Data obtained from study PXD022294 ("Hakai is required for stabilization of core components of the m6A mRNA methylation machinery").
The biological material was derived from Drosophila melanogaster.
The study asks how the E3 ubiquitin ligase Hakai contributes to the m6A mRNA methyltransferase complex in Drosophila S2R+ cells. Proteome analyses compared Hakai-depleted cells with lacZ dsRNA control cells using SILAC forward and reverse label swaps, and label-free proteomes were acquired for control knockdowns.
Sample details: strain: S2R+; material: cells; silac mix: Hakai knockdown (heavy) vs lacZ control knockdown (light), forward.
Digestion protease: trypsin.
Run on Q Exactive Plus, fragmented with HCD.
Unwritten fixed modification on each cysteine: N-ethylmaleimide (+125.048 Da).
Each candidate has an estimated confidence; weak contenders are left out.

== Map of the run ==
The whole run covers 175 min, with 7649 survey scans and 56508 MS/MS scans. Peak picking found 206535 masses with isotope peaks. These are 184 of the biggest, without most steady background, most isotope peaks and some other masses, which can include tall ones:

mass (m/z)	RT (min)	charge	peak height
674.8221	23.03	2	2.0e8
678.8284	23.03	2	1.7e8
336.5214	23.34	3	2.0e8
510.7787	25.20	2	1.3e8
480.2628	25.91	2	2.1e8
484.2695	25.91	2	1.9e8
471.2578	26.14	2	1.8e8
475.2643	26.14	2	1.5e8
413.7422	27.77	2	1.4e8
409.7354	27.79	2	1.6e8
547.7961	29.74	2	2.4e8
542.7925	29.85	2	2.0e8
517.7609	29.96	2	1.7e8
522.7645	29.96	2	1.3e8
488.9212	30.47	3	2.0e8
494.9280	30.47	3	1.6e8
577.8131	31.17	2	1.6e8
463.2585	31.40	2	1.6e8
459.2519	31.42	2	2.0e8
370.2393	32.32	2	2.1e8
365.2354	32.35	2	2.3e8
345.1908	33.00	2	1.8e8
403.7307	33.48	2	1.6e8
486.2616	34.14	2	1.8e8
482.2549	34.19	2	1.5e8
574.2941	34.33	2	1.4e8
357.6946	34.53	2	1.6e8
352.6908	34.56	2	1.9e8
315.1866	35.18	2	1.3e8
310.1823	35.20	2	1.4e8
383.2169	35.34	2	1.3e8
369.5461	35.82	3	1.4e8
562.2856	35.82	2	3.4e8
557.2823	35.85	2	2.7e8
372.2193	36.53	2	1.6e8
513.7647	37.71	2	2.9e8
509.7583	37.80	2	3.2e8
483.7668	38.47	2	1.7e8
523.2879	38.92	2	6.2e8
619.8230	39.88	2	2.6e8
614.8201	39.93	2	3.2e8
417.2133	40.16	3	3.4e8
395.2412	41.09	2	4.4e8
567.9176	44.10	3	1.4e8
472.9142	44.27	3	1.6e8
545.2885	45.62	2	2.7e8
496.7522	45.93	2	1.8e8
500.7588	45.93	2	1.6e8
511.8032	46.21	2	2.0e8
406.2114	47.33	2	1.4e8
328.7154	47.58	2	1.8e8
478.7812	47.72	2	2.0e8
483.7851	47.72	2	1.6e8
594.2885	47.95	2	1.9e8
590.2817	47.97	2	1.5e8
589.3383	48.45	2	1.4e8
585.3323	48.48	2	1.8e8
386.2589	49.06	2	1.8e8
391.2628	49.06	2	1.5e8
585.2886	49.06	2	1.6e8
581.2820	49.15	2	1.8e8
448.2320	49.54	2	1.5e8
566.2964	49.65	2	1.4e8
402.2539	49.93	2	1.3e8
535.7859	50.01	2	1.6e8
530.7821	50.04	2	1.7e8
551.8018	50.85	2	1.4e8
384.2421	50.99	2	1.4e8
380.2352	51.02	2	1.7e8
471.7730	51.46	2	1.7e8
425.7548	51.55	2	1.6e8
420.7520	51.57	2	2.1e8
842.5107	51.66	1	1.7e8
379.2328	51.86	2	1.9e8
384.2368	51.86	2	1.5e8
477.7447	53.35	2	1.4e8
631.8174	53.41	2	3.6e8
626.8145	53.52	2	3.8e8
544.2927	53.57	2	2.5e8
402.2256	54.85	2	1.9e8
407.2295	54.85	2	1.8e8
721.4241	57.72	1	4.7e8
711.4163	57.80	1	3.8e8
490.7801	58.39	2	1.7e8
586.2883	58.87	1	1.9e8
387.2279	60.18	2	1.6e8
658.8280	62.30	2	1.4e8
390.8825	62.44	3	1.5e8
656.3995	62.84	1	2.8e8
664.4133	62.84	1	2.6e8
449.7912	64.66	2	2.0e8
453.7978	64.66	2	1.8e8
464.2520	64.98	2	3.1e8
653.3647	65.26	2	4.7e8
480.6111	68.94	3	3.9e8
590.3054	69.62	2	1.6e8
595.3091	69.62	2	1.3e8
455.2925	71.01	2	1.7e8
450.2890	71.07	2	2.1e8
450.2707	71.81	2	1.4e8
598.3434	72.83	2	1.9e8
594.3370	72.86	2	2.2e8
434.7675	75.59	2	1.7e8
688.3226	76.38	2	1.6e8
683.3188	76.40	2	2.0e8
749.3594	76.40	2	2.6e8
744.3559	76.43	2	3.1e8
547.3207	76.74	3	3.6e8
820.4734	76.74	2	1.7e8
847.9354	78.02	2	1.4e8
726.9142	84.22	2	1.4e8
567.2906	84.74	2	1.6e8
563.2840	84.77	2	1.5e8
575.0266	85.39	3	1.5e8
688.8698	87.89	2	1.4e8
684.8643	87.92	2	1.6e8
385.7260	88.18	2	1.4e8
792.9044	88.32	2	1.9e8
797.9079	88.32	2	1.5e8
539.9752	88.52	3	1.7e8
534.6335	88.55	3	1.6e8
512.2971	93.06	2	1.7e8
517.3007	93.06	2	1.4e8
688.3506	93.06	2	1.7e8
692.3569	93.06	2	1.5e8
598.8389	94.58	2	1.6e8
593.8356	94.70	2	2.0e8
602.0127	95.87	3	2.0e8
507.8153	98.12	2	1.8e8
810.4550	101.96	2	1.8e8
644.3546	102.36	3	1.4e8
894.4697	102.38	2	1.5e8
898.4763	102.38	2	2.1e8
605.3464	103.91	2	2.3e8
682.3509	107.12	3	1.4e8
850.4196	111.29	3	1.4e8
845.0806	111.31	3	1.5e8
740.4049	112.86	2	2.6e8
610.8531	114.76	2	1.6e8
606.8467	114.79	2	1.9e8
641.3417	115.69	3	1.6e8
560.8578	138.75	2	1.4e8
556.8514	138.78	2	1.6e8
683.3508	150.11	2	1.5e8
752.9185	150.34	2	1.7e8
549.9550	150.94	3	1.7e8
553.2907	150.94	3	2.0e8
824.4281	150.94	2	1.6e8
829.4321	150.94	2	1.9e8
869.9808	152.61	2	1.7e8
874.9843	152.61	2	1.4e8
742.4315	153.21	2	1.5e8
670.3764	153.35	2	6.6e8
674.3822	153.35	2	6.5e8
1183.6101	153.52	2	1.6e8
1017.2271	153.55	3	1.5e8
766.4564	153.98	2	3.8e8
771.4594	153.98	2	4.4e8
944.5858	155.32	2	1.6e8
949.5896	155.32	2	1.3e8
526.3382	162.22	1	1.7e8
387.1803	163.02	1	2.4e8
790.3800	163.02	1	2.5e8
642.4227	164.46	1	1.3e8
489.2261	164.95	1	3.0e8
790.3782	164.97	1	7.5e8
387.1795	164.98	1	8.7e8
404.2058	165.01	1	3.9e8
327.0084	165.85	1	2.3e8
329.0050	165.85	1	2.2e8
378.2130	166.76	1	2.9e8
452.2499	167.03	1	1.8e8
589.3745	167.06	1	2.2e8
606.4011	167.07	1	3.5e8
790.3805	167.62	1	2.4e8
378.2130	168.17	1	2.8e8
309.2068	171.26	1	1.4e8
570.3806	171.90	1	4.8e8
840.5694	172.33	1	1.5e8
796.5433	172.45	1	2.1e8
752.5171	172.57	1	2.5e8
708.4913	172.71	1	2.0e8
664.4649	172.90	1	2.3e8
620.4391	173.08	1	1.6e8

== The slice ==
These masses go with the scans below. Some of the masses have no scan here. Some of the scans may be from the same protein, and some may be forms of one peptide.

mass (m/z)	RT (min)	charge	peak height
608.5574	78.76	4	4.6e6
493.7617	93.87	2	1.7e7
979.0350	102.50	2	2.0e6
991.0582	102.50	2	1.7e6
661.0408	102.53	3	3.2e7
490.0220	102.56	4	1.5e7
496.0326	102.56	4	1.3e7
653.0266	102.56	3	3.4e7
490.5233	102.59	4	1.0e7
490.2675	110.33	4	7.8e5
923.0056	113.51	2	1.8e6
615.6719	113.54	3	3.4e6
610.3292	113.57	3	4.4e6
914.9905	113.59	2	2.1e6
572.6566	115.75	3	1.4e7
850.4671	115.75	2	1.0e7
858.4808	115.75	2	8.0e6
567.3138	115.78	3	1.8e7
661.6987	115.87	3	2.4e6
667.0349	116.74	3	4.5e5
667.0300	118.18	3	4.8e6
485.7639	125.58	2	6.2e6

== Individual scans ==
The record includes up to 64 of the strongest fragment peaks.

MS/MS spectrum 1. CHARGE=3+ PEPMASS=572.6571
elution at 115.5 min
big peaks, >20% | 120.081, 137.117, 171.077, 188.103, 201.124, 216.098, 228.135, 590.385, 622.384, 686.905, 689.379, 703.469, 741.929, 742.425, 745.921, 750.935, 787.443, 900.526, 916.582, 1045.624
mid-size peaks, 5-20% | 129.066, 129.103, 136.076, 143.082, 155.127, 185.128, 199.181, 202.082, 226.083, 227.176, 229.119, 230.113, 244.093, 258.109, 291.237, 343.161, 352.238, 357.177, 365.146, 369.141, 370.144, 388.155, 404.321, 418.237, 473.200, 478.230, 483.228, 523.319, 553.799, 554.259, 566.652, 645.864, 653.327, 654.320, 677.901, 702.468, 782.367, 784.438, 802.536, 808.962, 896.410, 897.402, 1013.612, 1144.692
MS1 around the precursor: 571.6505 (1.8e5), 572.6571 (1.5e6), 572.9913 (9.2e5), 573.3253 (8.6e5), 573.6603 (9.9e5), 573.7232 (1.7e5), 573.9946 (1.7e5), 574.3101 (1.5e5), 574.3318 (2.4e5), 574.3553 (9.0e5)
Proposed peptides:
- NTQEVVENVIGELK(+8)K(+8) (0.99)
Peak annotations: 155.127 -> y1; 291.237 -> y2; 404.321 -> y3; 590.385 -> y5; 703.469 -> y6; 352.238 -> y6²⁺; 802.536 -> y7; 916.582 -> y8; 1045.624 -> y9; 523.319 -> y9²⁺; 1144.692 -> y10; 622.384 -> y11²⁺; 686.905 -> y12²⁺; 750.935 -> y13²⁺; 216.098 -> b2; 473.200 -> b4; 137.117 -> y1-H2O; 677.901 -> y12-H2O²⁺; 741.929 -> y13-H2O²⁺; 742.425 -> y13-NH3²⁺; 554.259 -> b5-H2O; 653.327 -> b6-H2O; 782.367 -> b7-H2O; 896.410 -> b8-H2O; 897.402 -> b8-NH3; 188.103 -> a2; 566.652 -> precursor-H2O³⁺; 201.124 -> int(EV-CO); 226.083 -> int(EN-H2O); 229.119 -> int(EV); 230.113 -> int(TQ); 244.093 -> int(EN); 258.109 -> int(QE); 343.161 -> int(VEN); 357.177 -> int(QEV)

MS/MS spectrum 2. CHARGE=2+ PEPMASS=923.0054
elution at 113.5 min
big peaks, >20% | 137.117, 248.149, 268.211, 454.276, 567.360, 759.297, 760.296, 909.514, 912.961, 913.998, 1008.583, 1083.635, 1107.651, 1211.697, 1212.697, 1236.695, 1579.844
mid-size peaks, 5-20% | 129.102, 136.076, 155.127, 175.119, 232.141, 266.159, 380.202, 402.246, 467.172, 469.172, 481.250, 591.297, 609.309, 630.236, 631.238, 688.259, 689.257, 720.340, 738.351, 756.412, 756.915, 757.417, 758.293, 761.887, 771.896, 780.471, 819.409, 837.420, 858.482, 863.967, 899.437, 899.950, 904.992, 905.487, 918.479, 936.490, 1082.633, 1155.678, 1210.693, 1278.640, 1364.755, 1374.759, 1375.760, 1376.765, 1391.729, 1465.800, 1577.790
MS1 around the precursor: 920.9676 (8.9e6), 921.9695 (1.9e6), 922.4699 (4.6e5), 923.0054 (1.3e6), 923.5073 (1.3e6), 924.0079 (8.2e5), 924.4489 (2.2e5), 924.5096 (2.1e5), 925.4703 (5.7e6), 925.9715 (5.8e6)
Proposed peptides:
- EK(+8)NTQEVVENVIGELK(+8) (0.99)
Peak annotations: 155.127 -> y1; 268.211 -> y2; 454.276 -> y4; 567.360 -> y5; 780.471 -> y7; 909.514 -> y8; 1008.583 -> y9; 1107.651 -> y10; 1236.695 -> y11; 1364.755 -> y12; 1465.800 -> y13; 1579.844 -> y14; 858.482 -> y15²⁺; 266.159 -> b2; 380.202 -> b3; 481.250 -> b4; 609.309 -> b5; 738.351 -> b6; 837.420 -> b7; 936.490 -> b8; 1278.640 -> b11; 1391.729 -> b12; 1577.790 -> b14; 137.117 -> y1-H2O; 248.149 -> b2-H2O; 591.297 -> b5-H2O; 720.340 -> b6-H2O; 819.409 -> b7-H2O; 918.479 -> b8-H2O; 913.998 -> precursor-H2O²⁺

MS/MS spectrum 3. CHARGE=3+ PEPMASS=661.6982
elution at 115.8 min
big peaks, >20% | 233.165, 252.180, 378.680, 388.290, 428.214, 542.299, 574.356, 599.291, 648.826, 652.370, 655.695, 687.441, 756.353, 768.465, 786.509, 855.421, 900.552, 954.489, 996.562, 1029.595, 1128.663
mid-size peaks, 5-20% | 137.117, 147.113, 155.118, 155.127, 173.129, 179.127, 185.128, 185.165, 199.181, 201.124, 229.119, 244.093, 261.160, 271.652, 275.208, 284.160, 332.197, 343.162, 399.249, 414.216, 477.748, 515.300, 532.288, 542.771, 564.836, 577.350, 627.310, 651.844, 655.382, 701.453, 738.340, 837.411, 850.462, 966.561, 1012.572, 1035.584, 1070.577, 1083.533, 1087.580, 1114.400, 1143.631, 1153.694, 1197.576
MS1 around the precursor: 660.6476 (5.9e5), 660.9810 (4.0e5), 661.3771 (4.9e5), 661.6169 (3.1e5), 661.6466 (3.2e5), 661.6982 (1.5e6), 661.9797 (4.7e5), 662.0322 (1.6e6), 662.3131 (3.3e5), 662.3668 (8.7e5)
Proposed peptides:
- (+26)-EKNTQEVVENVIGELKK (0.60)
Peak annotations: 147.113 -> y1; 275.208 -> y2; 388.290 -> y3; 574.356 -> y5; 687.441 -> y6; 786.509 -> y7; 900.552 -> y8; 1029.595 -> y9; 515.300 -> y9²⁺; 1128.663 -> y10; 564.836 -> y10²⁺; 850.462 -> y15²⁺; 284.160 -> b2; 627.310 -> b5; 756.353 -> b6; 378.680 -> b6²⁺; 855.421 -> b7; 428.214 -> b7²⁺; 954.489 -> b8; 477.748 -> b8²⁺; 1083.533 -> b9; 1197.576 -> b10; 599.291 -> b10²⁺; 648.826 -> b11²⁺; 1012.572 -> y9-NH3; 738.340 -> b6-H2O; 837.411 -> b7-H2O; 655.695 -> precursor-H2O³⁺; 201.124 -> int(EV-CO); 229.119 -> int(EV); 244.093 -> int(EN); 343.162 -> int(VEN)

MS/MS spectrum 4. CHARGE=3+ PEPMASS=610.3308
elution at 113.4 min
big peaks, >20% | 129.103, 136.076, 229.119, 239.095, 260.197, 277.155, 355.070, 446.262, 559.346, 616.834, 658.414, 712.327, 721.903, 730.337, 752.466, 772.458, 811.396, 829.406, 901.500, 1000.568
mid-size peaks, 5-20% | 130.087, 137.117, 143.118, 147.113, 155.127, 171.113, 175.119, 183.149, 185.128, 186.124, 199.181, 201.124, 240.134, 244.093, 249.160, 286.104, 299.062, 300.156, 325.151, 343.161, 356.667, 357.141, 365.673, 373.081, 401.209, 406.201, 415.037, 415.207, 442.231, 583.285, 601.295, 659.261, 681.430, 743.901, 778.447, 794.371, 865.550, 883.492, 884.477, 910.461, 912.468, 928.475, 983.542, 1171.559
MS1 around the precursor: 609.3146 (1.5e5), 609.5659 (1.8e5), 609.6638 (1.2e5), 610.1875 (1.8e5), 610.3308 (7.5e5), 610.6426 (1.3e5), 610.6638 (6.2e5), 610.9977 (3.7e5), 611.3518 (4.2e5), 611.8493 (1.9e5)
Proposed peptides:
- EKNTQEVVENVIGELK (0.99)
Peak annotations: 147.113 -> y1; 260.197 -> y2; 446.262 -> y4; 559.346 -> y5; 658.414 -> y6; 772.458 -> y7; 901.500 -> y8; 1000.568 -> y9; 601.295 -> b5; 730.337 -> b6; 365.673 -> b6²⁺; 829.406 -> b7; 415.207 -> b7²⁺; 928.475 -> b8; 1171.559 -> b10; 129.103 -> y1-H2O; 130.087 -> y1-NH3; 883.492 -> y8-H2O; 884.477 -> y8-NH3; 983.542 -> y9-NH3; 240.134 -> b2-H2O; 583.285 -> b5-H2O; 712.327 -> b6-H2O; 356.667 -> b6-H2O²⁺; 811.396 -> b7-H2O; 406.201 -> b7-H2O²⁺; 910.461 -> b8-H2O; 143.118 -> int(IG-CO); 171.113 -> int(IG); 201.124 -> int(EV-CO); 229.119 -> int(EV); 244.093 -> int(EN); 300.156 -> int(IGE); 325.151 -> int(VEN-H2O); 343.161 -> int(VEN); 442.231 -> int(VVEN)

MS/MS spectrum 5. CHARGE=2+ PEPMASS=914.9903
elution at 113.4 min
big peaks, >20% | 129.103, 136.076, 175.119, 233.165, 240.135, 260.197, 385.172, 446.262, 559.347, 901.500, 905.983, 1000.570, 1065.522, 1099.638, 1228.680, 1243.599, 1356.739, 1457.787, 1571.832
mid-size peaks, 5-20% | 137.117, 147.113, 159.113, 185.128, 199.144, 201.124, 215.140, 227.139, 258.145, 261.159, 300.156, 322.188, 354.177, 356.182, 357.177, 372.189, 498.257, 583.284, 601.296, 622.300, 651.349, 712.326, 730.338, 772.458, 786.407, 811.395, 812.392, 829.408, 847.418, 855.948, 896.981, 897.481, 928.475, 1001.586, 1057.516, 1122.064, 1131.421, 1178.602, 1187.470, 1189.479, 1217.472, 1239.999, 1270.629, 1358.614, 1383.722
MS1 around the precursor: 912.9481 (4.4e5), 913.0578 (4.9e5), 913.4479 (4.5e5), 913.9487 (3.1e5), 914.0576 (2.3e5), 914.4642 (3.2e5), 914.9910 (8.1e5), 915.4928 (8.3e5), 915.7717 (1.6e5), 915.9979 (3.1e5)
Same neutral mass as scan 4, in a different charge state and at about the same time. The peaks in common include scan 4's b8, y1, y2, y4, y5, y7, y8 and y9.
Proposed peptides:
- EKNTQEVVENVIGELK (0.99)
Peak annotations: 147.113 -> y1; 260.197 -> y2; 446.262 -> y4; 559.347 -> y5; 772.458 -> y7; 901.500 -> y8; 1000.570 -> y9; 1099.638 -> y10; 1228.680 -> y11; 1356.739 -> y12; 1457.787 -> y13; 1571.832 -> y14; 258.145 -> b2; 372.189 -> b3; 601.296 -> b5; 730.338 -> b6; 829.408 -> b7; 928.475 -> b8; 1057.516 -> b9; 1270.629 -> b11; 1383.722 -> b12; 129.103 -> y1-H2O; 240.135 -> b2-H2O; 354.177 -> b3-H2O; 583.284 -> b5-H2O; 712.326 -> b6-H2O; 811.395 -> b7-H2O; 905.983 -> precursor-H2O²⁺; 199.144 -> int(VV); 300.156 -> int(IGE); 357.177 -> int(QEV)

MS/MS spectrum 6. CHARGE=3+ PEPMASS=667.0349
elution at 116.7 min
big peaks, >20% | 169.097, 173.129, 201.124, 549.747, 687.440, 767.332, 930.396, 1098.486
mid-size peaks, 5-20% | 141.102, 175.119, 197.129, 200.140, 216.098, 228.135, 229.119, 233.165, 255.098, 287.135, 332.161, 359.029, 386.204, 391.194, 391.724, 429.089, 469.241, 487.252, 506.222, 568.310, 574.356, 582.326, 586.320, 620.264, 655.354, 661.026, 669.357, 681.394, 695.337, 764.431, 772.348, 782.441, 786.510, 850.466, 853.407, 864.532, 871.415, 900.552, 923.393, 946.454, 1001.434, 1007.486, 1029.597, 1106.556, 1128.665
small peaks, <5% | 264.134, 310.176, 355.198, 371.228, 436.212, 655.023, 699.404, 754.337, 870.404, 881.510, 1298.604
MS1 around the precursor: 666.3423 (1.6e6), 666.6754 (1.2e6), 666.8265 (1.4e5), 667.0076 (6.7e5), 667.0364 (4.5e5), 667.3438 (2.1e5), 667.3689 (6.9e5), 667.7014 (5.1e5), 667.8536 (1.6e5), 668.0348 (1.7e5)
Proposed peptides:
- (ac)-EKNTQEVVENVIGELKK (0.75)
Peak annotations: 574.356 -> y5; 687.440 -> y6; 786.510 -> y7; 900.552 -> y8; 1029.597 -> y9; 1128.665 -> y10; 850.466 -> y15²⁺; 772.348 -> b6; 871.415 -> b7; 436.212 -> b7²⁺; 754.337 -> b6-H2O; 853.407 -> b7-H2O; 386.204 -> a3; 661.026 -> precursor-H2O³⁺

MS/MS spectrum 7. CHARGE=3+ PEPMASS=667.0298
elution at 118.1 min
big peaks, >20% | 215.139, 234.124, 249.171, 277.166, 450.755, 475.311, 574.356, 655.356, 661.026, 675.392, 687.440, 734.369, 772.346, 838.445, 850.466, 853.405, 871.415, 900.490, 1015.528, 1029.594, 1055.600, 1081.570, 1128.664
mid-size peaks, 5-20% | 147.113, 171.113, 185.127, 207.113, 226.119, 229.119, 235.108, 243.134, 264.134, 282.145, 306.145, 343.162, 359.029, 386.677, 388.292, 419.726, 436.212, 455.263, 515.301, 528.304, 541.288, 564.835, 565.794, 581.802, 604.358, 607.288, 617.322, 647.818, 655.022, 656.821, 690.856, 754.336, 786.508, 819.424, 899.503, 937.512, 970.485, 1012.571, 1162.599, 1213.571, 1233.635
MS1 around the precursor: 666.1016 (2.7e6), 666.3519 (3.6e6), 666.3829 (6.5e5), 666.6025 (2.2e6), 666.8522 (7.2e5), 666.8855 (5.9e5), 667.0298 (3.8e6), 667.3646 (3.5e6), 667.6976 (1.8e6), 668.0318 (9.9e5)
Proposed peptides:
- (ac)-EKNTQEVVENVIGELKK (0.60)
Peak annotations: 147.113 -> y1; 388.292 -> y3; 574.356 -> y5; 687.440 -> y6; 786.508 -> y7; 1029.594 -> y9; 515.301 -> y9²⁺; 1128.664 -> y10; 564.835 -> y10²⁺; 850.466 -> y15²⁺; 772.346 -> b6; 386.677 -> b6²⁺; 871.415 -> b7; 436.212 -> b7²⁺; 970.485 -> b8; 1213.571 -> b10; 607.288 -> b10²⁺; 656.821 -> b11²⁺; 1012.571 -> y9-NH3; 282.145 -> b2-H2O; 754.336 -> b6-H2O; 853.405 -> b7-H2O; 647.818 -> b11-H2O²⁺; 661.026 -> precursor-H2O³⁺; 343.162 -> int(VEN)

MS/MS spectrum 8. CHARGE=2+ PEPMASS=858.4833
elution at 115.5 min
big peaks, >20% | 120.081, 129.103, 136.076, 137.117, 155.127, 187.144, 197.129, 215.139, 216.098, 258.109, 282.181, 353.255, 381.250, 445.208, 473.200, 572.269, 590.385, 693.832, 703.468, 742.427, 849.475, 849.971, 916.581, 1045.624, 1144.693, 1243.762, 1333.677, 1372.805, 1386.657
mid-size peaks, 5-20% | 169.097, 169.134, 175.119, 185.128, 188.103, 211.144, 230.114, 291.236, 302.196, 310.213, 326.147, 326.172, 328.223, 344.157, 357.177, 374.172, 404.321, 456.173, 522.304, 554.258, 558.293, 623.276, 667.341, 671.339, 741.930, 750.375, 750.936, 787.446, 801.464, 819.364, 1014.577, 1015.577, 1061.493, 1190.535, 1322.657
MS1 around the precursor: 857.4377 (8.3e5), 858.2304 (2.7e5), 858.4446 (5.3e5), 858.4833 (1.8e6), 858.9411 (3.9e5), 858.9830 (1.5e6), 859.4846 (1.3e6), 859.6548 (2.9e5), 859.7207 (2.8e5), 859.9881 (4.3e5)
Same neutral mass as scan 1, in a different charge state and at about the same time. Recurring here: scan 1's y2, y3, y5, y6, y8, y9, y10 and y13²⁺.
Proposed peptides:
- NTQEVVENVIGELK(+8)K(+8) (0.99)
Peak annotations: 155.127 -> y1; 291.236 -> y2; 404.321 -> y3; 590.385 -> y5; 703.468 -> y6; 916.581 -> y8; 1045.624 -> y9; 1144.693 -> y10; 1243.762 -> y11; 1372.805 -> y12; 750.936 -> y13²⁺; 801.464 -> y14²⁺; 216.098 -> b2; 344.157 -> b3; 473.200 -> b4; 572.269 -> b5; 671.339 -> b6; 137.117 -> y1-H2O; 741.930 -> y13-H2O²⁺; 742.427 -> y13-NH3²⁺; 326.147 -> b3-H2O; 456.173 -> b4-NH3; 554.258 -> b5-H2O; 188.103 -> a2; 445.208 -> a4; 849.475 -> precursor-H2O²⁺; 849.971 -> precursor-NH3²⁺; 230.114 -> int(TQ); 258.109 -> int(QE); 357.177 -> int(QEV)

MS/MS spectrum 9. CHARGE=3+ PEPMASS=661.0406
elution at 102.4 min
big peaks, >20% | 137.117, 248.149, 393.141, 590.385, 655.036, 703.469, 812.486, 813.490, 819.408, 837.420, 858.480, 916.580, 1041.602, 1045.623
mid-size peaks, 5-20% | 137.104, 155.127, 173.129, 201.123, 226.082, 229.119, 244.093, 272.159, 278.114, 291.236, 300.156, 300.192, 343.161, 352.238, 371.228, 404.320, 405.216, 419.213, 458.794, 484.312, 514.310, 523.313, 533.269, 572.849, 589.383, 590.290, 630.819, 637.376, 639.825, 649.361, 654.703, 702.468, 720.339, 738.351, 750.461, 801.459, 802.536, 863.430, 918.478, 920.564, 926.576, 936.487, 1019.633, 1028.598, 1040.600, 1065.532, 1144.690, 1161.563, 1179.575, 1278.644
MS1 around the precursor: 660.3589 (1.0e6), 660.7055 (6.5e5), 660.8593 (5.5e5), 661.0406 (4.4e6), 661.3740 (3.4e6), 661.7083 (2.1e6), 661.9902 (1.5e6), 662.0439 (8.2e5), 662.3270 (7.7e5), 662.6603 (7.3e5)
Against scan 2, the neutral mass is about 136.10 Da heavier. The peaks in common include scan 2's b6, b7, b8, b11 and y1. Moved by the same mass: scan 2's y2 to 404.320 (y3 here), y4 to 590.385 (y5 here), y5 to 703.469 (y6 here), y7 to 916.580 (y8 here), y8 to 1045.623 (y9 here).
Proposed peptides:
- EK(+8)NTQEVVENVIGELK(+8)K(+8) (0.99)
Peak annotations: 155.127 -> y1; 291.236 -> y2; 404.320 -> y3; 590.385 -> y5; 703.469 -> y6; 352.238 -> y6²⁺; 802.536 -> y7; 916.580 -> y8; 458.794 -> y8²⁺; 1045.623 -> y9; 523.313 -> y9²⁺; 1144.690 -> y10; 572.849 -> y10²⁺; 801.459 -> y14²⁺; 858.480 -> y15²⁺; 738.351 -> b6; 837.420 -> b7; 419.213 -> b7²⁺; 936.487 -> b8; 1065.532 -> b9; 533.269 -> b9²⁺; 1179.575 -> b10; 590.290 -> b10²⁺; 1278.644 -> b11; 639.825 -> b11²⁺; 137.117 -> y1-H2O; 1028.598 -> y9-NH3; 514.310 -> y9-H2O²⁺; 248.149 -> b2-H2O; 720.339 -> b6-H2O; 819.408 -> b7-H2O; 918.478 -> b8-H2O; 1161.563 -> b10-H2O; 630.819 -> b11-H2O²⁺; 655.036 -> precursor-H2O³⁺; 201.123 -> int(EV-CO); 226.082 -> int(EN-H2O); 229.119 -> int(EV); 244.093 -> int(EN); 300.156 -> int(IGE); 343.161 -> int(VEN)

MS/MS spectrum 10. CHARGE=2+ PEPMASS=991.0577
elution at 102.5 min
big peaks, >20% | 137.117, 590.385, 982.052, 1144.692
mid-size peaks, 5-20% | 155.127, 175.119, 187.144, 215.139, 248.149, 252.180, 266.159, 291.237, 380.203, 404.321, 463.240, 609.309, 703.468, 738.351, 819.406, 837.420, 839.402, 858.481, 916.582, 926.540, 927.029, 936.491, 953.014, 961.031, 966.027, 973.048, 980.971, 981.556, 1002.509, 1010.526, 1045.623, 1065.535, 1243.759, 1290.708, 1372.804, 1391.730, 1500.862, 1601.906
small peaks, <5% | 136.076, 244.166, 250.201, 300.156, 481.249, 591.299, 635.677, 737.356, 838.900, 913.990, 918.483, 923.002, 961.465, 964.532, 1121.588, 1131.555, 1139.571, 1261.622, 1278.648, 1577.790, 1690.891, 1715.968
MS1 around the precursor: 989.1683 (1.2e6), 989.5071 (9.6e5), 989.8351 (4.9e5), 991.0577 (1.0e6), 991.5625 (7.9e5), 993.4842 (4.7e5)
Same neutral mass as scan 9, at another charge and at about the same time. Shared peaks include that scan's y2, y3, y5, y6, y8, y9, y10 and y15²⁺.
Proposed peptides:
- EK(+8)NTQEVVENVIGELK(+8)K(+8) (0.99)
Peak annotations: 155.127 -> y1; 291.237 -> y2; 404.321 -> y3; 590.385 -> y5; 703.468 -> y6; 916.582 -> y8; 1045.623 -> y9; 1144.692 -> y10; 1243.759 -> y11; 1372.804 -> y12; 1500.862 -> y13; 1601.906 -> y14; 1715.968 -> y15; 858.481 -> y15²⁺; 926.540 -> y16²⁺; 266.159 -> b2; 380.203 -> b3; 481.249 -> b4; 609.309 -> b5; 738.351 -> b6; 837.420 -> b7; 936.491 -> b8; 1065.535 -> b9; 1278.648 -> b11; 1391.730 -> b12; 1577.790 -> b14; 1690.891 -> b15; 913.990 -> b16²⁺; 137.117 -> y1-H2O; 248.149 -> b2-H2O; 463.240 -> b4-H2O; 591.299 -> b5-H2O; 819.406 -> b7-H2O; 918.483 -> b8-H2O; 1261.622 -> b11-NH3; 982.052 -> precursor-H2O²⁺; 250.201 -> int(LK(+8)); 300.156 -> int(IGE)

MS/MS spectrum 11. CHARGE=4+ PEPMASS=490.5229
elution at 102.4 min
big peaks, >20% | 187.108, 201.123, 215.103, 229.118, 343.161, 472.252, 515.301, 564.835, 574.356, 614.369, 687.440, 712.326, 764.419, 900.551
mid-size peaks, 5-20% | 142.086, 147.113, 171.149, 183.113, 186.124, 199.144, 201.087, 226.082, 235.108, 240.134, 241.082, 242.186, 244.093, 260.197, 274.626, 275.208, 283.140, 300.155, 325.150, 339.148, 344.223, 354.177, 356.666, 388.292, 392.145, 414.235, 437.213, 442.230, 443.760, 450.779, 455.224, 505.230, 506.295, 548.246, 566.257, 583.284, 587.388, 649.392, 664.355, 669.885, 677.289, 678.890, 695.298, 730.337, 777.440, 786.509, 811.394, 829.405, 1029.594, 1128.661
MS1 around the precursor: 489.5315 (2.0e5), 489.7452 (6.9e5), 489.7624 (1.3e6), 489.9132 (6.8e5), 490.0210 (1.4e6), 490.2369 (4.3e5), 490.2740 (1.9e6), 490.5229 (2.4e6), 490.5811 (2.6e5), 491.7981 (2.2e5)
Proposed peptides:
- EKNTQEVVENVIGELKK via the M+2 peak (0.99)
Peak annotations: 147.113 -> y1; 275.208 -> y2; 388.292 -> y3; 574.356 -> y5; 687.440 -> y6; 344.223 -> y6²⁺; 786.509 -> y7; 900.551 -> y8; 450.779 -> y8²⁺; 1029.594 -> y9; 515.301 -> y9²⁺; 1128.661 -> y10; 564.835 -> y10²⁺; 614.369 -> y11²⁺; 678.890 -> y12²⁺; 730.337 -> b6; 829.405 -> b7; 506.295 -> y9-H2O²⁺; 669.885 -> y12-H2O²⁺; 240.134 -> b2-H2O; 354.177 -> b3-H2O; 455.224 -> b4-H2O; 583.284 -> b5-H2O; 712.326 -> b6-H2O; 356.666 -> b6-H2O²⁺; 811.394 -> b7-H2O; 171.149 -> int(VV-CO); 199.144 -> int(VV); 201.123 -> int(EV-CO); 226.082 -> int(EN-H2O); 229.118 -> int(EV); 242.186 -> int(LK); 244.093 -> int(EN); 300.155 -> int(IGE); 325.150 -> int(VEN-H2O); 343.161 -> int(VEN); 442.230 -> int(VVEN); 472.252 -> int(KNTQ)

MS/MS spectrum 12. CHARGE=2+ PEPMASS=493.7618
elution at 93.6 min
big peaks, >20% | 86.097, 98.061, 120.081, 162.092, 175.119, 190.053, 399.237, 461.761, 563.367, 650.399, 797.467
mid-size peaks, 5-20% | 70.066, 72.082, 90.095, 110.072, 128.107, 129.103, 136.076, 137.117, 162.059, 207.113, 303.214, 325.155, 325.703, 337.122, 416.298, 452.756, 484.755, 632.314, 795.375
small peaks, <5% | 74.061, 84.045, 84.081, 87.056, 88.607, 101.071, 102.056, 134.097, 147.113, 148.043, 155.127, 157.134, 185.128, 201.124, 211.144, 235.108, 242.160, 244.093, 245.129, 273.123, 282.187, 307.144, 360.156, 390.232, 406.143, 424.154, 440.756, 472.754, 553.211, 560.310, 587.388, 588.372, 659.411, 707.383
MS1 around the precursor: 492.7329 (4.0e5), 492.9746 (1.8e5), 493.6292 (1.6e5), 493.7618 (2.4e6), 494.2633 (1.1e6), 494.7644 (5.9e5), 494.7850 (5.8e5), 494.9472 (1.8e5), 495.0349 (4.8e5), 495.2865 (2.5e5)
Proposed peptides:
- (ac)-M(ox)FSFLKR (0.99)
Peak annotations: 175.119 -> y1; 303.214 -> y2; 416.298 -> y3; 563.367 -> y4; 282.187 -> y4²⁺; 650.399 -> y5; 325.703 -> y5²⁺; 797.467 -> y6; 399.237 -> y6²⁺; 190.053 -> b1; 337.122 -> b2; 424.154 -> b3; 390.232 -> y6-H2O²⁺; 273.123 -> b2-CH4SO; 360.156 -> b3-CH4SO; 406.143 -> b3-H2O; 553.211 -> b4-H2O; 795.375 -> b6-NH3; 162.059 -> a1; 461.761 -> precursor-CH4SO²⁺; 484.755 -> precursor-H2O²⁺; 207.113 -> int(FS-CO); 235.108 -> int(FS); 84.081 -> K-NH3 immonium; 86.097 -> L/I immonium; 120.081 -> F immonium

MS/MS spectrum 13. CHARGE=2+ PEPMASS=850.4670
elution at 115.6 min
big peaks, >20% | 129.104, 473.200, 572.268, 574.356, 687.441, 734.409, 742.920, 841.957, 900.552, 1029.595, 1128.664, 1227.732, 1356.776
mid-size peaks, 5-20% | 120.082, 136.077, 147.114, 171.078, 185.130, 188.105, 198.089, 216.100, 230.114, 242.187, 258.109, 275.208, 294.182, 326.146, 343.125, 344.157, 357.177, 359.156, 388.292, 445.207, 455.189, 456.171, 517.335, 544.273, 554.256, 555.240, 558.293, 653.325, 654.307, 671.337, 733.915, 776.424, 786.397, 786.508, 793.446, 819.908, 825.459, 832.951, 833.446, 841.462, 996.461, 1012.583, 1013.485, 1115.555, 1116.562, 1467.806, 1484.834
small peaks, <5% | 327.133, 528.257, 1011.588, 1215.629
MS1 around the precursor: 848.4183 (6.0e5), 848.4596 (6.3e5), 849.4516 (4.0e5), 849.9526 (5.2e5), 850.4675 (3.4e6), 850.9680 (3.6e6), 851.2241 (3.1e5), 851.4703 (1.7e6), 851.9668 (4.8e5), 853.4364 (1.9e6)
Against scan 1, the neutral mass is about 16.03 Da lighter. The peaks in common include scan 1's b2 and b4. Moved by the same mass: that scan's y2 to 275.208, y3 to 388.292, y5 to 574.356, y6 to 687.441, y7 to 786.508.
Proposed peptides:
- NTQEVVENVIGELKK (0.99)
Peak annotations: 147.114 -> y1; 275.208 -> y2; 388.292 -> y3; 517.335 -> y4; 574.356 -> y5; 687.441 -> y6; 786.508 -> y7; 900.552 -> y8; 1029.595 -> y9; 1128.664 -> y10; 1227.732 -> y11; 1356.776 -> y12; 1484.834 -> y13; 742.920 -> y13²⁺; 793.446 -> y14²⁺; 216.100 -> b2; 344.157 -> b3; 473.200 -> b4; 572.268 -> b5; 671.337 -> b6; 1013.485 -> b9; 129.104 -> y1-H2O; 1011.588 -> y9-H2O; 1467.806 -> y13-NH3; 733.915 -> y13-H2O²⁺; 734.409 -> y13-NH3²⁺; 198.089 -> b2-H2O; 326.146 -> b3-H2O; 327.133 -> b3-NH3; 455.189 -> b4-H2O; 456.171 -> b4-NH3; 554.256 -> b5-H2O; 555.240 -> b5-NH3; 653.325 -> b6-H2O; 654.307 -> b6-NH3; 996.461 -> b9-NH3; 188.105 -> a2; 445.207 -> a4; 544.273 -> a5; 841.462 -> precursor-H2O²⁺; 841.957 -> precursor-NH3²⁺; 230.114 -> int(TQ); 242.187 -> int(LK); 258.109 -> int(QE); 357.177 -> int(QEV); 359.156 -> int(TQE); 1012.583 -> y9-H2O iso1

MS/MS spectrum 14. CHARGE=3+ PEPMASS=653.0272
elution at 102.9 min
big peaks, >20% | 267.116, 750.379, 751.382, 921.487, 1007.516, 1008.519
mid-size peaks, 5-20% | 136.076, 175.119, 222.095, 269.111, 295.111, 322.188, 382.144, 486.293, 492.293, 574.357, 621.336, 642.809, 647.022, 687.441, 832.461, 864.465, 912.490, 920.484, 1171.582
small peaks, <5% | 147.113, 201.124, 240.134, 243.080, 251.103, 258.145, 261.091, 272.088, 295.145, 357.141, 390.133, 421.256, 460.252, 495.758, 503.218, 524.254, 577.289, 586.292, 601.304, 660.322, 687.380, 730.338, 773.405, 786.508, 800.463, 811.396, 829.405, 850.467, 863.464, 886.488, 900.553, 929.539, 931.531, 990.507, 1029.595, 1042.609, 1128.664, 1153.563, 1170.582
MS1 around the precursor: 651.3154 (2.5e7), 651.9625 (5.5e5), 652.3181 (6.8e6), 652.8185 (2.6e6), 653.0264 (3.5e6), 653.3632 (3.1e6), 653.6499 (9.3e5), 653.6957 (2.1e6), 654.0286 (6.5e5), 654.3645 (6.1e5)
Relative to scan 4, this peptide measures about 128.09 Da heavier. Recurring here: scan 4's b6, b7 and y1. Moved by the same mass: that scan's y4 to 574.357 (y5 here), y5 to 687.441 (y6 here), y6 to 786.508 (y7 here), y7 to 900.553 (y8 here), y8 to 1029.595 (y9 here).
Proposed peptides:
- EKNTQEVVENVIGELKK (0.99)
Peak annotations: 147.113 -> y1; 574.357 -> y5; 687.441 -> y6; 786.508 -> y7; 900.553 -> y8; 1029.595 -> y9; 1128.664 -> y10; 850.467 -> y15²⁺; 258.145 -> b2; 730.338 -> b6; 829.405 -> b7; 240.134 -> b2-H2O; 811.396 -> b7-H2O; 647.022 -> precursor-H2O³⁺

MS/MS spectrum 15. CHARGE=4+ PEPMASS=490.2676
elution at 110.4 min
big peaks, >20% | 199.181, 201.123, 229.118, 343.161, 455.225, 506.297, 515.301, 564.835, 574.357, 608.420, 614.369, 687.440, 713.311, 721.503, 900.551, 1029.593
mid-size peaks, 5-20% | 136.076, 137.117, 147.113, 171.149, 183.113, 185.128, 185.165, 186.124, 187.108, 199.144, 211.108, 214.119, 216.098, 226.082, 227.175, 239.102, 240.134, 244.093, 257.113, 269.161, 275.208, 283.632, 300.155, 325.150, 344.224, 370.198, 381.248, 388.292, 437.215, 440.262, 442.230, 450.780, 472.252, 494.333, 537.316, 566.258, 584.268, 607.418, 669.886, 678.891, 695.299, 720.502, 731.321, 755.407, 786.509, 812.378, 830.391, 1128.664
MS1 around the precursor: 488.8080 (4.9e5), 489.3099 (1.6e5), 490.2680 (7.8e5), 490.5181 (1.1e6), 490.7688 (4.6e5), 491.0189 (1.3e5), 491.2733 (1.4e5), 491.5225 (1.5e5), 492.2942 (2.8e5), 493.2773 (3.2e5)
Relative to scan 14, the neutral mass is about 0.98 Da heavier. Recurring here: that scan's y1, y5, y6, y7, y8, y9 and y10. Moved by the same mass: scan 14's b6 to 731.321, b7 to 830.391.
Proposed peptides:
- EKNTQ(deam)EVVENVIGELKK (0.90)
- EKN(deam)TQEVVENVIGELKK (0.05)
Localization is not certain.
Peak annotations (best match): 147.113 -> y1; 275.208 -> y2; 388.292 -> y3; 574.357 -> y5; 687.440 -> y6; 344.224 -> y6²⁺; 786.509 -> y7; 900.551 -> y8; 450.780 -> y8²⁺; 1029.593 -> y9; 515.301 -> y9²⁺; 1128.664 -> y10; 564.835 -> y10²⁺; 614.369 -> y11²⁺; 678.891 -> y12²⁺; 731.321 -> b6; 830.391 -> b7; 506.297 -> y9-H2O²⁺; 669.886 -> y12-H2O²⁺; 240.134 -> b2-H2O; 455.225 -> b4-H2O; 584.268 -> b5-H2O; 713.311 -> b6-H2O; 812.378 -> b7-H2O; 171.149 -> int(VV-CO); 186.124 -> int(NV-CO); 199.144 -> int(VV); 201.123 -> int(EV-CO); 211.108 -> int(EV-H2O); 214.119 -> int(NV); 216.098 -> int(NT); 226.082 -> int(EN-H2O); 229.118 -> int(EV); 244.093 -> int(EN); 300.155 -> int(IGE); 325.150 -> int(VEN-H2O); 343.161 -> int(VEN); 442.230 -> int(VVEN)

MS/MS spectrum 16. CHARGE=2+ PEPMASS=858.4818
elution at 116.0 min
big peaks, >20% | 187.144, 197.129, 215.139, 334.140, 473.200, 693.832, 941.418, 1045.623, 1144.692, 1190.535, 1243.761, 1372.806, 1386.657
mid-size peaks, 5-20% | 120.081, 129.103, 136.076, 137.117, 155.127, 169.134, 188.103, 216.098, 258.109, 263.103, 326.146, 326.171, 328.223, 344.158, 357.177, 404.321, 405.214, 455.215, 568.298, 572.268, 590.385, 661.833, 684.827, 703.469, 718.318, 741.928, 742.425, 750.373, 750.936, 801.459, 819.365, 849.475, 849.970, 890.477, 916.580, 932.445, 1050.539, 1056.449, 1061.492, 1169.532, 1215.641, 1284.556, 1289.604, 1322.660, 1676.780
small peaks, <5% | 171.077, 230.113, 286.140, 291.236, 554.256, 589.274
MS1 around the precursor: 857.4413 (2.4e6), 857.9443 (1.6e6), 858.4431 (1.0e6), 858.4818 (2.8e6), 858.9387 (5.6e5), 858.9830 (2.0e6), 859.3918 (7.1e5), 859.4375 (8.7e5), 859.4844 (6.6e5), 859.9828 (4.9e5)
Same neutral mass as scan 1, in a different charge state and at about the same time. Shared peaks include that scan's y2, y3, y5, y6, y8, y9, y10 and y13²⁺.
Proposed peptides:
- NTQEVVENVIGELK(+8)K(+8) (0.99)
Peak annotations: 155.127 -> y1; 291.236 -> y2; 404.321 -> y3; 590.385 -> y5; 703.469 -> y6; 916.580 -> y8; 1045.623 -> y9; 1144.692 -> y10; 1243.761 -> y11; 1372.806 -> y12; 750.936 -> y13²⁺; 801.459 -> y14²⁺; 216.098 -> b2; 344.158 -> b3; 473.200 -> b4; 572.268 -> b5; 137.117 -> y1-H2O; 741.928 -> y13-H2O²⁺; 742.425 -> y13-NH3²⁺; 326.146 -> b3-H2O; 554.256 -> b5-H2O; 188.103 -> a2; 849.475 -> precursor-H2O²⁺; 849.970 -> precursor-NH3²⁺; 357.177 -> int(QEV)

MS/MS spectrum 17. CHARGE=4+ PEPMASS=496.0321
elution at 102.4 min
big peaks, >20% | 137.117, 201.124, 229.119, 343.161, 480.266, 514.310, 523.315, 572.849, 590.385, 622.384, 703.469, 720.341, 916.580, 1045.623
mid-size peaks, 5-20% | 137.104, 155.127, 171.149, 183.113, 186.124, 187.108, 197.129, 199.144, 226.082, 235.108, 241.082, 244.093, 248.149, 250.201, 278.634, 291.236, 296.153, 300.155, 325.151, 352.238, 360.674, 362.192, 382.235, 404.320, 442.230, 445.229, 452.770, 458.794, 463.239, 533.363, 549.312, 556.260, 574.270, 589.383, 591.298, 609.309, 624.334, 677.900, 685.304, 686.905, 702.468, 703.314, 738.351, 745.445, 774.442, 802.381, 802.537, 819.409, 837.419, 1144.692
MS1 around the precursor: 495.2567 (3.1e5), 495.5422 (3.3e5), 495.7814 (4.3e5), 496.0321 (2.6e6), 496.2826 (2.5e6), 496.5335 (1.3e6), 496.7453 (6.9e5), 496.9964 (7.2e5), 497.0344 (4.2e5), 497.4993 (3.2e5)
The same neutral mass as scan 9, at another charge and at about the same time. Recurring here: that scan's y6²⁺, y7, y8, y8²⁺, y9, y9²⁺, y10 and y10²⁺.
Proposed peptides:
- EK(+8)NTQEVVENVIGELK(+8)K(+8) (0.99)
Peak annotations: 155.127 -> y1; 291.236 -> y2; 404.320 -> y3; 533.363 -> y4; 590.385 -> y5; 703.469 -> y6; 352.238 -> y6²⁺; 802.537 -> y7; 916.580 -> y8; 458.794 -> y8²⁺; 1045.623 -> y9; 523.315 -> y9²⁺; 1144.692 -> y10; 572.849 -> y10²⁺; 382.235 -> y10³⁺; 622.384 -> y11²⁺; 686.905 -> y12²⁺; 609.309 -> b5; 738.351 -> b6; 837.419 -> b7; 137.117 -> y1-H2O; 514.310 -> y9-H2O²⁺; 677.900 -> y12-H2O²⁺; 248.149 -> b2-H2O; 362.192 -> b3-H2O; 463.239 -> b4-H2O; 591.298 -> b5-H2O; 296.153 -> b5-H2O²⁺; 720.341 -> b6-H2O; 360.674 -> b6-H2O²⁺; 819.409 -> b7-H2O; 171.149 -> int(VV-CO); 199.144 -> int(VV); 201.124 -> int(EV-CO); 226.082 -> int(EN-H2O); 229.119 -> int(EV); 244.093 -> int(EN); 250.201 -> int(LK(+8)); 300.155 -> int(IGE); 325.151 -> int(VEN-H2O); 343.161 -> int(VEN); 442.230 -> int(VVEN); 480.266 -> int(K(+8)NTQ)

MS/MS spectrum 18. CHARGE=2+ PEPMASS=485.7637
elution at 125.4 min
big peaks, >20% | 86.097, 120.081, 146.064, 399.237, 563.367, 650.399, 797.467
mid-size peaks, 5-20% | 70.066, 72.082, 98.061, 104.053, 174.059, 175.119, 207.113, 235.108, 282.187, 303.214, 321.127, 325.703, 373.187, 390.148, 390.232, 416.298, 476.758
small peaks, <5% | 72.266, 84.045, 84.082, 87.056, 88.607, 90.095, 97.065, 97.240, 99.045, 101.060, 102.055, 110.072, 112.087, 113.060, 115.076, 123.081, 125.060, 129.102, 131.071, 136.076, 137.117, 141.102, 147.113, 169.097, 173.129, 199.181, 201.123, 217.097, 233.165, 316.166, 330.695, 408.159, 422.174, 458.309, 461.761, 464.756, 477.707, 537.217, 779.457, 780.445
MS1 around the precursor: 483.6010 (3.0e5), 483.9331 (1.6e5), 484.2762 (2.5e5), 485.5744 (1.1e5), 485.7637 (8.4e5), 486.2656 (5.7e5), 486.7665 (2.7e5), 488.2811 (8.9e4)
Relative to scan 12, this peptide measures about 16.00 Da lighter. Recurring here: that scan's y2, y3, y4, y4²⁺, y5, y5²⁺, y6 and y6²⁺. Moved by the same mass: that scan's b1 to 174.059, b2 to 321.127, b3 to 408.159.
Proposed peptides:
- (ac)-MFSFLKR (0.99)
Peak annotations: 175.119 -> y1; 303.214 -> y2; 416.298 -> y3; 563.367 -> y4; 282.187 -> y4²⁺; 650.399 -> y5; 325.703 -> y5²⁺; 797.467 -> y6; 399.237 -> y6²⁺; 174.059 -> b1; 321.127 -> b2; 408.159 -> b3; 779.457 -> y6-H2O; 780.445 -> y6-NH3; 390.232 -> y6-H2O²⁺; 390.148 -> b3-H2O; 537.217 -> b4-H2O; 146.064 -> a1; 476.758 -> precursor-H2O²⁺; 207.113 -> int(FS-CO); 217.097 -> int(FS-H2O); 235.108 -> int(FS); 84.082 -> K-NH3 immonium; 86.097 -> L/I immonium; 104.053 -> M immonium; 112.087 -> R-NH3 immonium; 120.081 -> F immonium

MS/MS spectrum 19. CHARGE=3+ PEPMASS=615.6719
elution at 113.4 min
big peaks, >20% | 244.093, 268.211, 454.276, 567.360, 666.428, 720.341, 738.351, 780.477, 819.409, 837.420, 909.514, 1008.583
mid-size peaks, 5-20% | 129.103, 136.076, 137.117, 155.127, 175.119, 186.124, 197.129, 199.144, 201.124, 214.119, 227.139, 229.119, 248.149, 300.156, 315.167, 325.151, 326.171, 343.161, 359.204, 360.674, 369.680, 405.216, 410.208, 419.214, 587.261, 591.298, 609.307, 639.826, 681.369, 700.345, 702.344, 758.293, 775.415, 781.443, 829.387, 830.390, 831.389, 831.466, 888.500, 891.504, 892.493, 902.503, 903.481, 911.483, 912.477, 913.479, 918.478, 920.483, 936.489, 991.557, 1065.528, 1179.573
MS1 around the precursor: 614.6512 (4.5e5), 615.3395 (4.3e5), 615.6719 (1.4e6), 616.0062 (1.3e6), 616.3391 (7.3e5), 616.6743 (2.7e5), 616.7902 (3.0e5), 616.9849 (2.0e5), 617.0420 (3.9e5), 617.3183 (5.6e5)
Same neutral mass as scan 2, in a different charge state and at about the same time. The peaks in common include scan 2's b8, y1, y2, y4, y5, y7, y8 and y9.
Proposed peptides:
- EK(+8)NTQEVVENVIGELK(+8) (0.99)
Peak annotations: 155.127 -> y1; 268.211 -> y2; 454.276 -> y4; 567.360 -> y5; 666.428 -> y6; 780.477 -> y7; 909.514 -> y8; 1008.583 -> y9; 609.307 -> b5; 738.351 -> b6; 369.680 -> b6²⁺; 837.420 -> b7; 419.214 -> b7²⁺; 936.489 -> b8; 1065.528 -> b9; 1179.573 -> b10; 639.826 -> b11²⁺; 137.117 -> y1-H2O; 891.504 -> y8-H2O; 892.493 -> y8-NH3; 991.557 -> y9-NH3; 248.149 -> b2-H2O; 591.298 -> b5-H2O; 720.341 -> b6-H2O; 360.674 -> b6-H2O²⁺; 819.409 -> b7-H2O; 410.208 -> b7-H2O²⁺; 918.478 -> b8-H2O; 186.124 -> int(NV-CO); 199.144 -> int(VV); 201.124 -> int(EV-CO); 214.119 -> int(NV); 229.119 -> int(EV); 244.093 -> int(EN); 300.156 -> int(IGE); 325.151 -> int(VEN-H2O); 343.161 -> int(VEN)

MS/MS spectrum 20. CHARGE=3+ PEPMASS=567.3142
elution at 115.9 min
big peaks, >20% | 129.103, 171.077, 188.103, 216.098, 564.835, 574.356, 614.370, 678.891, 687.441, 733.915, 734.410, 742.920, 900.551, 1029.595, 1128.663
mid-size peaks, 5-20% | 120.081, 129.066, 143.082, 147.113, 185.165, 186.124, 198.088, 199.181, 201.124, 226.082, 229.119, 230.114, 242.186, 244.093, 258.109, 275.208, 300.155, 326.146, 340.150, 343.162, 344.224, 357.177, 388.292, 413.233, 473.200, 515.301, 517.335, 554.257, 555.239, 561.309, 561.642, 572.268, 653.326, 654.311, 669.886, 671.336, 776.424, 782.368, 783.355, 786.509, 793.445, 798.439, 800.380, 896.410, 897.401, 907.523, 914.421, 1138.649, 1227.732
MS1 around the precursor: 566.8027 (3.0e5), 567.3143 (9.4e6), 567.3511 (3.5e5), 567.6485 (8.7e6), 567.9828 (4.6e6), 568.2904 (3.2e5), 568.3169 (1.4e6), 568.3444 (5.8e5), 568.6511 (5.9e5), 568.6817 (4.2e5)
Same neutral mass as scan 13, at another charge and at about the same time. Shared peaks include scan 13's y6, y7, y8, y9, y10, y11, y13²⁺ and y14²⁺.
Proposed peptides:
- NTQEVVENVIGELKK (0.99)
Peak annotations: 147.113 -> y1; 275.208 -> y2; 388.292 -> y3; 517.335 -> y4; 574.356 -> y5; 687.441 -> y6; 344.224 -> y6²⁺; 786.509 -> y7; 900.551 -> y8; 1029.595 -> y9; 515.301 -> y9²⁺; 1128.663 -> y10; 564.835 -> y10²⁺; 1227.732 -> y11; 614.370 -> y11²⁺; 678.891 -> y12²⁺; 742.920 -> y13²⁺; 793.445 -> y14²⁺; 216.098 -> b2; 473.200 -> b4; 572.268 -> b5; 671.336 -> b6; 800.380 -> b7; 914.421 -> b8; 129.103 -> y1-H2O; 669.886 -> y12-H2O²⁺; 733.915 -> y13-H2O²⁺; 734.410 -> y13-NH3²⁺; 198.088 -> b2-H2O; 326.146 -> b3-H2O; 554.257 -> b5-H2O; 555.239 -> b5-NH3; 653.326 -> b6-H2O; 654.311 -> b6-NH3; 782.368 -> b7-H2O; 783.355 -> b7-NH3; 896.410 -> b8-H2O; 897.401 -> b8-NH3; 188.103 -> a2; 561.309 -> precursor-H2O³⁺; 561.642 -> precursor-NH3³⁺; 201.124 -> int(EV-CO); 226.082 -> int(EN-H2O); 229.119 -> int(EV); 230.114 -> int(TQ); 242.186 -> int(LK); 244.093 -> int(EN); 258.109 -> int(QE); 300.155 -> int(IGE); 343.162 -> int(VEN); 357.177 -> int(QEV)

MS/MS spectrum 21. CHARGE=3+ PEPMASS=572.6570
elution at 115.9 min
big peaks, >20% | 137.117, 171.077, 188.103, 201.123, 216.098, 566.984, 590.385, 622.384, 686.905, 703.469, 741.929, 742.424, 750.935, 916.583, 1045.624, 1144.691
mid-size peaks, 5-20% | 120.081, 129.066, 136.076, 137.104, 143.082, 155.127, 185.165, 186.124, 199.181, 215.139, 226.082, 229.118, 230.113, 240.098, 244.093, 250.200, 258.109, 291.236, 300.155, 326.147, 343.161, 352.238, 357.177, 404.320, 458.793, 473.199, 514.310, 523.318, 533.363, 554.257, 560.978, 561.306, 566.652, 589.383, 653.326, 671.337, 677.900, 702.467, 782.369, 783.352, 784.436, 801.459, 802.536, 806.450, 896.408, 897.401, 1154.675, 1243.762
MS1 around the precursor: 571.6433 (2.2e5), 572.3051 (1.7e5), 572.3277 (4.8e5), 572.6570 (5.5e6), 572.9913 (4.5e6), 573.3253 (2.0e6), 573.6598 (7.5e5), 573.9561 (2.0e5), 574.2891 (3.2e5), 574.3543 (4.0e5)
Same neutral mass as scan 16, at another charge and at about the same time. Recurring here: scan 16's y5, y6, y8, y9, y10, y11, y13²⁺ and y14²⁺.
Proposed peptides:
- NTQEVVENVIGELK(+8)K(+8) (0.99)
Peak annotations: 155.127 -> y1; 291.236 -> y2; 404.320 -> y3; 533.363 -> y4; 590.385 -> y5; 703.469 -> y6; 352.238 -> y6²⁺; 802.536 -> y7; 916.583 -> y8; 458.793 -> y8²⁺; 1045.624 -> y9; 523.318 -> y9²⁺; 1144.691 -> y10; 1243.762 -> y11; 622.384 -> y11²⁺; 686.905 -> y12²⁺; 750.935 -> y13²⁺; 801.459 -> y14²⁺; 216.098 -> b2; 473.199 -> b4; 671.337 -> b6; 137.117 -> y1-H2O; 514.310 -> y9-H2O²⁺; 677.900 -> y12-H2O²⁺; 741.929 -> y13-H2O²⁺; 742.424 -> y13-NH3²⁺; 326.147 -> b3-H2O; 554.257 -> b5-H2O; 653.326 -> b6-H2O; 782.369 -> b7-H2O; 783.352 -> b7-NH3; 896.408 -> b8-H2O; 897.401 -> b8-NH3; 188.103 -> a2; 566.652 -> precursor-H2O³⁺; 566.984 -> precursor-NH3³⁺; 201.123 -> int(EV-CO); 226.082 -> int(EN-H2O); 229.118 -> int(EV); 230.113 -> int(TQ); 240.098 -> int(QE-H2O); 244.093 -> int(EN); 250.200 -> int(LK(+8)); 258.109 -> int(QE); 300.155 -> int(IGE); 343.161 -> int(VEN); 357.177 -> int(QEV)

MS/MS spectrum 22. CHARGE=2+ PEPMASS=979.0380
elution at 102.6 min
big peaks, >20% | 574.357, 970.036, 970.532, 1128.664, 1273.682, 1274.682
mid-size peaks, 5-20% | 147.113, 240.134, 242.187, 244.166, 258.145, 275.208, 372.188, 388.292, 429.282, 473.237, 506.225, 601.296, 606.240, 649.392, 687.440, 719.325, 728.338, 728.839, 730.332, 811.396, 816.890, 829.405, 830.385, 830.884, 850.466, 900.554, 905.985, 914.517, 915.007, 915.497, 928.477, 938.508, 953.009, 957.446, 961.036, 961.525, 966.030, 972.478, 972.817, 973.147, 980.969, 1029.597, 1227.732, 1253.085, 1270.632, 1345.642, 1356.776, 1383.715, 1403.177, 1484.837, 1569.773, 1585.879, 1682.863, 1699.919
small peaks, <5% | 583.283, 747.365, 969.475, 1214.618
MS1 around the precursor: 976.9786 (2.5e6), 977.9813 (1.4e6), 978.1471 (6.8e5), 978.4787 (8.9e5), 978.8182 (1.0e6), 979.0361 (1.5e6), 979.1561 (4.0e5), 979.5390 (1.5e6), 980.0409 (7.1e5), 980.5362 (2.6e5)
The same neutral mass as scan 14, in a different charge state and at about the same time. Recurring here: scan 14's b7, y1, y5, y6, y8, y9, y10 and y15²⁺.
Proposed peptides:
- EKNTQEVVENVIGELKK (0.99)
Peak annotations: 147.113 -> y1; 275.208 -> y2; 388.292 -> y3; 574.357 -> y5; 687.440 -> y6; 900.554 -> y8; 1029.597 -> y9; 1128.664 -> y10; 1227.732 -> y11; 1356.776 -> y12; 1484.837 -> y13; 1585.879 -> y14; 1699.919 -> y15; 850.466 -> y15²⁺; 914.517 -> y16²⁺; 258.145 -> b2; 372.188 -> b3; 473.237 -> b4; 601.296 -> b5; 730.332 -> b6; 829.405 -> b7; 928.477 -> b8; 1270.632 -> b11; 1383.715 -> b12; 1569.773 -> b14; 1682.863 -> b15; 905.985 -> b16²⁺; 240.134 -> b2-H2O; 583.283 -> b5-H2O; 811.396 -> b7-H2O; 970.036 -> precursor-H2O²⁺; 970.532 -> precursor-NH3²⁺; 242.187 -> int(LK)

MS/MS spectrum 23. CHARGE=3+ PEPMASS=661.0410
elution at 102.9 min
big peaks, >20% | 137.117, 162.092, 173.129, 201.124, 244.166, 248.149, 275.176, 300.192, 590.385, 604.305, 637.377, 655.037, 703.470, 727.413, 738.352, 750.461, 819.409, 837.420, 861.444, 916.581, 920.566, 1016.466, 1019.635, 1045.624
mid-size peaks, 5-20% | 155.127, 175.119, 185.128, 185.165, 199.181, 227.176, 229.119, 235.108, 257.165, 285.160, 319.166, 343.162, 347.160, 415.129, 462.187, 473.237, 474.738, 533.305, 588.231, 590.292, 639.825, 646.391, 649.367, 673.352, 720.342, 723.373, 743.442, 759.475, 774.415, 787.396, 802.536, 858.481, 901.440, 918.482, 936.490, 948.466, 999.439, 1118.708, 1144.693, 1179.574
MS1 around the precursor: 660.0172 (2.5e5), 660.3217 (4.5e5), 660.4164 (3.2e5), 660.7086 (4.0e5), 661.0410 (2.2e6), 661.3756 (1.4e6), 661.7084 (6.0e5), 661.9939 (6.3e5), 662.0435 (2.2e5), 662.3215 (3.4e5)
Same neutral mass as scan 10, at another charge and at about the same time. Shared peaks include that scan's b8, y1, y5, y6, y8, y9, y10 and y15²⁺.
Proposed peptides:
- EK(+8)NTQEVVENVIGELK(+8)K(+8) (0.99)
Peak annotations: 155.127 -> y1; 590.385 -> y5; 703.470 -> y6; 802.536 -> y7; 916.581 -> y8; 1045.624 -> y9; 1144.693 -> y10; 858.481 -> y15²⁺; 738.352 -> b6; 837.420 -> b7; 936.490 -> b8; 1179.574 -> b10; 590.292 -> b10²⁺; 639.825 -> b11²⁺; 137.117 -> y1-H2O; 248.149 -> b2-H2O; 720.342 -> b6-H2O; 819.409 -> b7-H2O; 918.482 -> b8-H2O; 655.037 -> precursor-H2O³⁺; 343.162 -> int(VEN)

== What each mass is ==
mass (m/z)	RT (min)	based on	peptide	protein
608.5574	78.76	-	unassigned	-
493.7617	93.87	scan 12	(ac)-M(ox)FSFLKR	a variant or close relative of Past1
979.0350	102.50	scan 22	EKNTQEVVENVIGELKK	Past1
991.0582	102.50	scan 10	EK(+8)NTQEVVENVIGELK(+8)K(+8)	Past1
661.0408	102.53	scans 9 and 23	EK(+8)NTQEVVENVIGELK(+8)K(+8)	Past1
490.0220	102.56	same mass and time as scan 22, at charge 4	EKNTQEVVENVIGELKK	Past1
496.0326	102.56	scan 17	EK(+8)NTQEVVENVIGELK(+8)K(+8)	Past1
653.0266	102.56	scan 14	EKNTQEVVENVIGELKK	Past1
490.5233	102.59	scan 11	EKNTQEVVENVIGELKK via the M+2 peak	Past1
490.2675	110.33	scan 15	EKNTQ(deam)EVVENVIGELKK (site uncertain)	Past1
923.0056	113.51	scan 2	EK(+8)NTQEVVENVIGELK(+8)	Past1
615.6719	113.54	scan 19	EK(+8)NTQEVVENVIGELK(+8)	Past1
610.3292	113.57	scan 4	EKNTQEVVENVIGELK	Past1
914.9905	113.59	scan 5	EKNTQEVVENVIGELK	Past1
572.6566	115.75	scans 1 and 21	NTQEVVENVIGELK(+8)K(+8)	Past1
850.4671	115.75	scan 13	NTQEVVENVIGELKK	Past1
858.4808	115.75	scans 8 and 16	NTQEVVENVIGELK(+8)K(+8)	Past1
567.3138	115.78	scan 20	NTQEVVENVIGELKK	Past1
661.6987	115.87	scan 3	(+26)-EKNTQEVVENVIGELKK (uncertain)	Past1, if the peptide is right
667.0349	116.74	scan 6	(ac)-EKNTQEVVENVIGELKK (uncertain)	Past1, if the peptide is right
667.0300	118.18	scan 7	(ac)-EKNTQEVVENVIGELKK (uncertain)	Past1, if the peptide is right
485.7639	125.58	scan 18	(ac)-MFSFLKR	a variant or close relative of Past1

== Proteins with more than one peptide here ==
- Scans 1, 2, 4, 5, 8, 9, 10, 11, 12, 13, 14, 15, 16, 17, 18, 19, 20, 21, 22 and 23: 4 peptides of AT21416p (Past1, Q8T8W3) or of its close relatives. Scans 3, 6 and 7 may belong here too.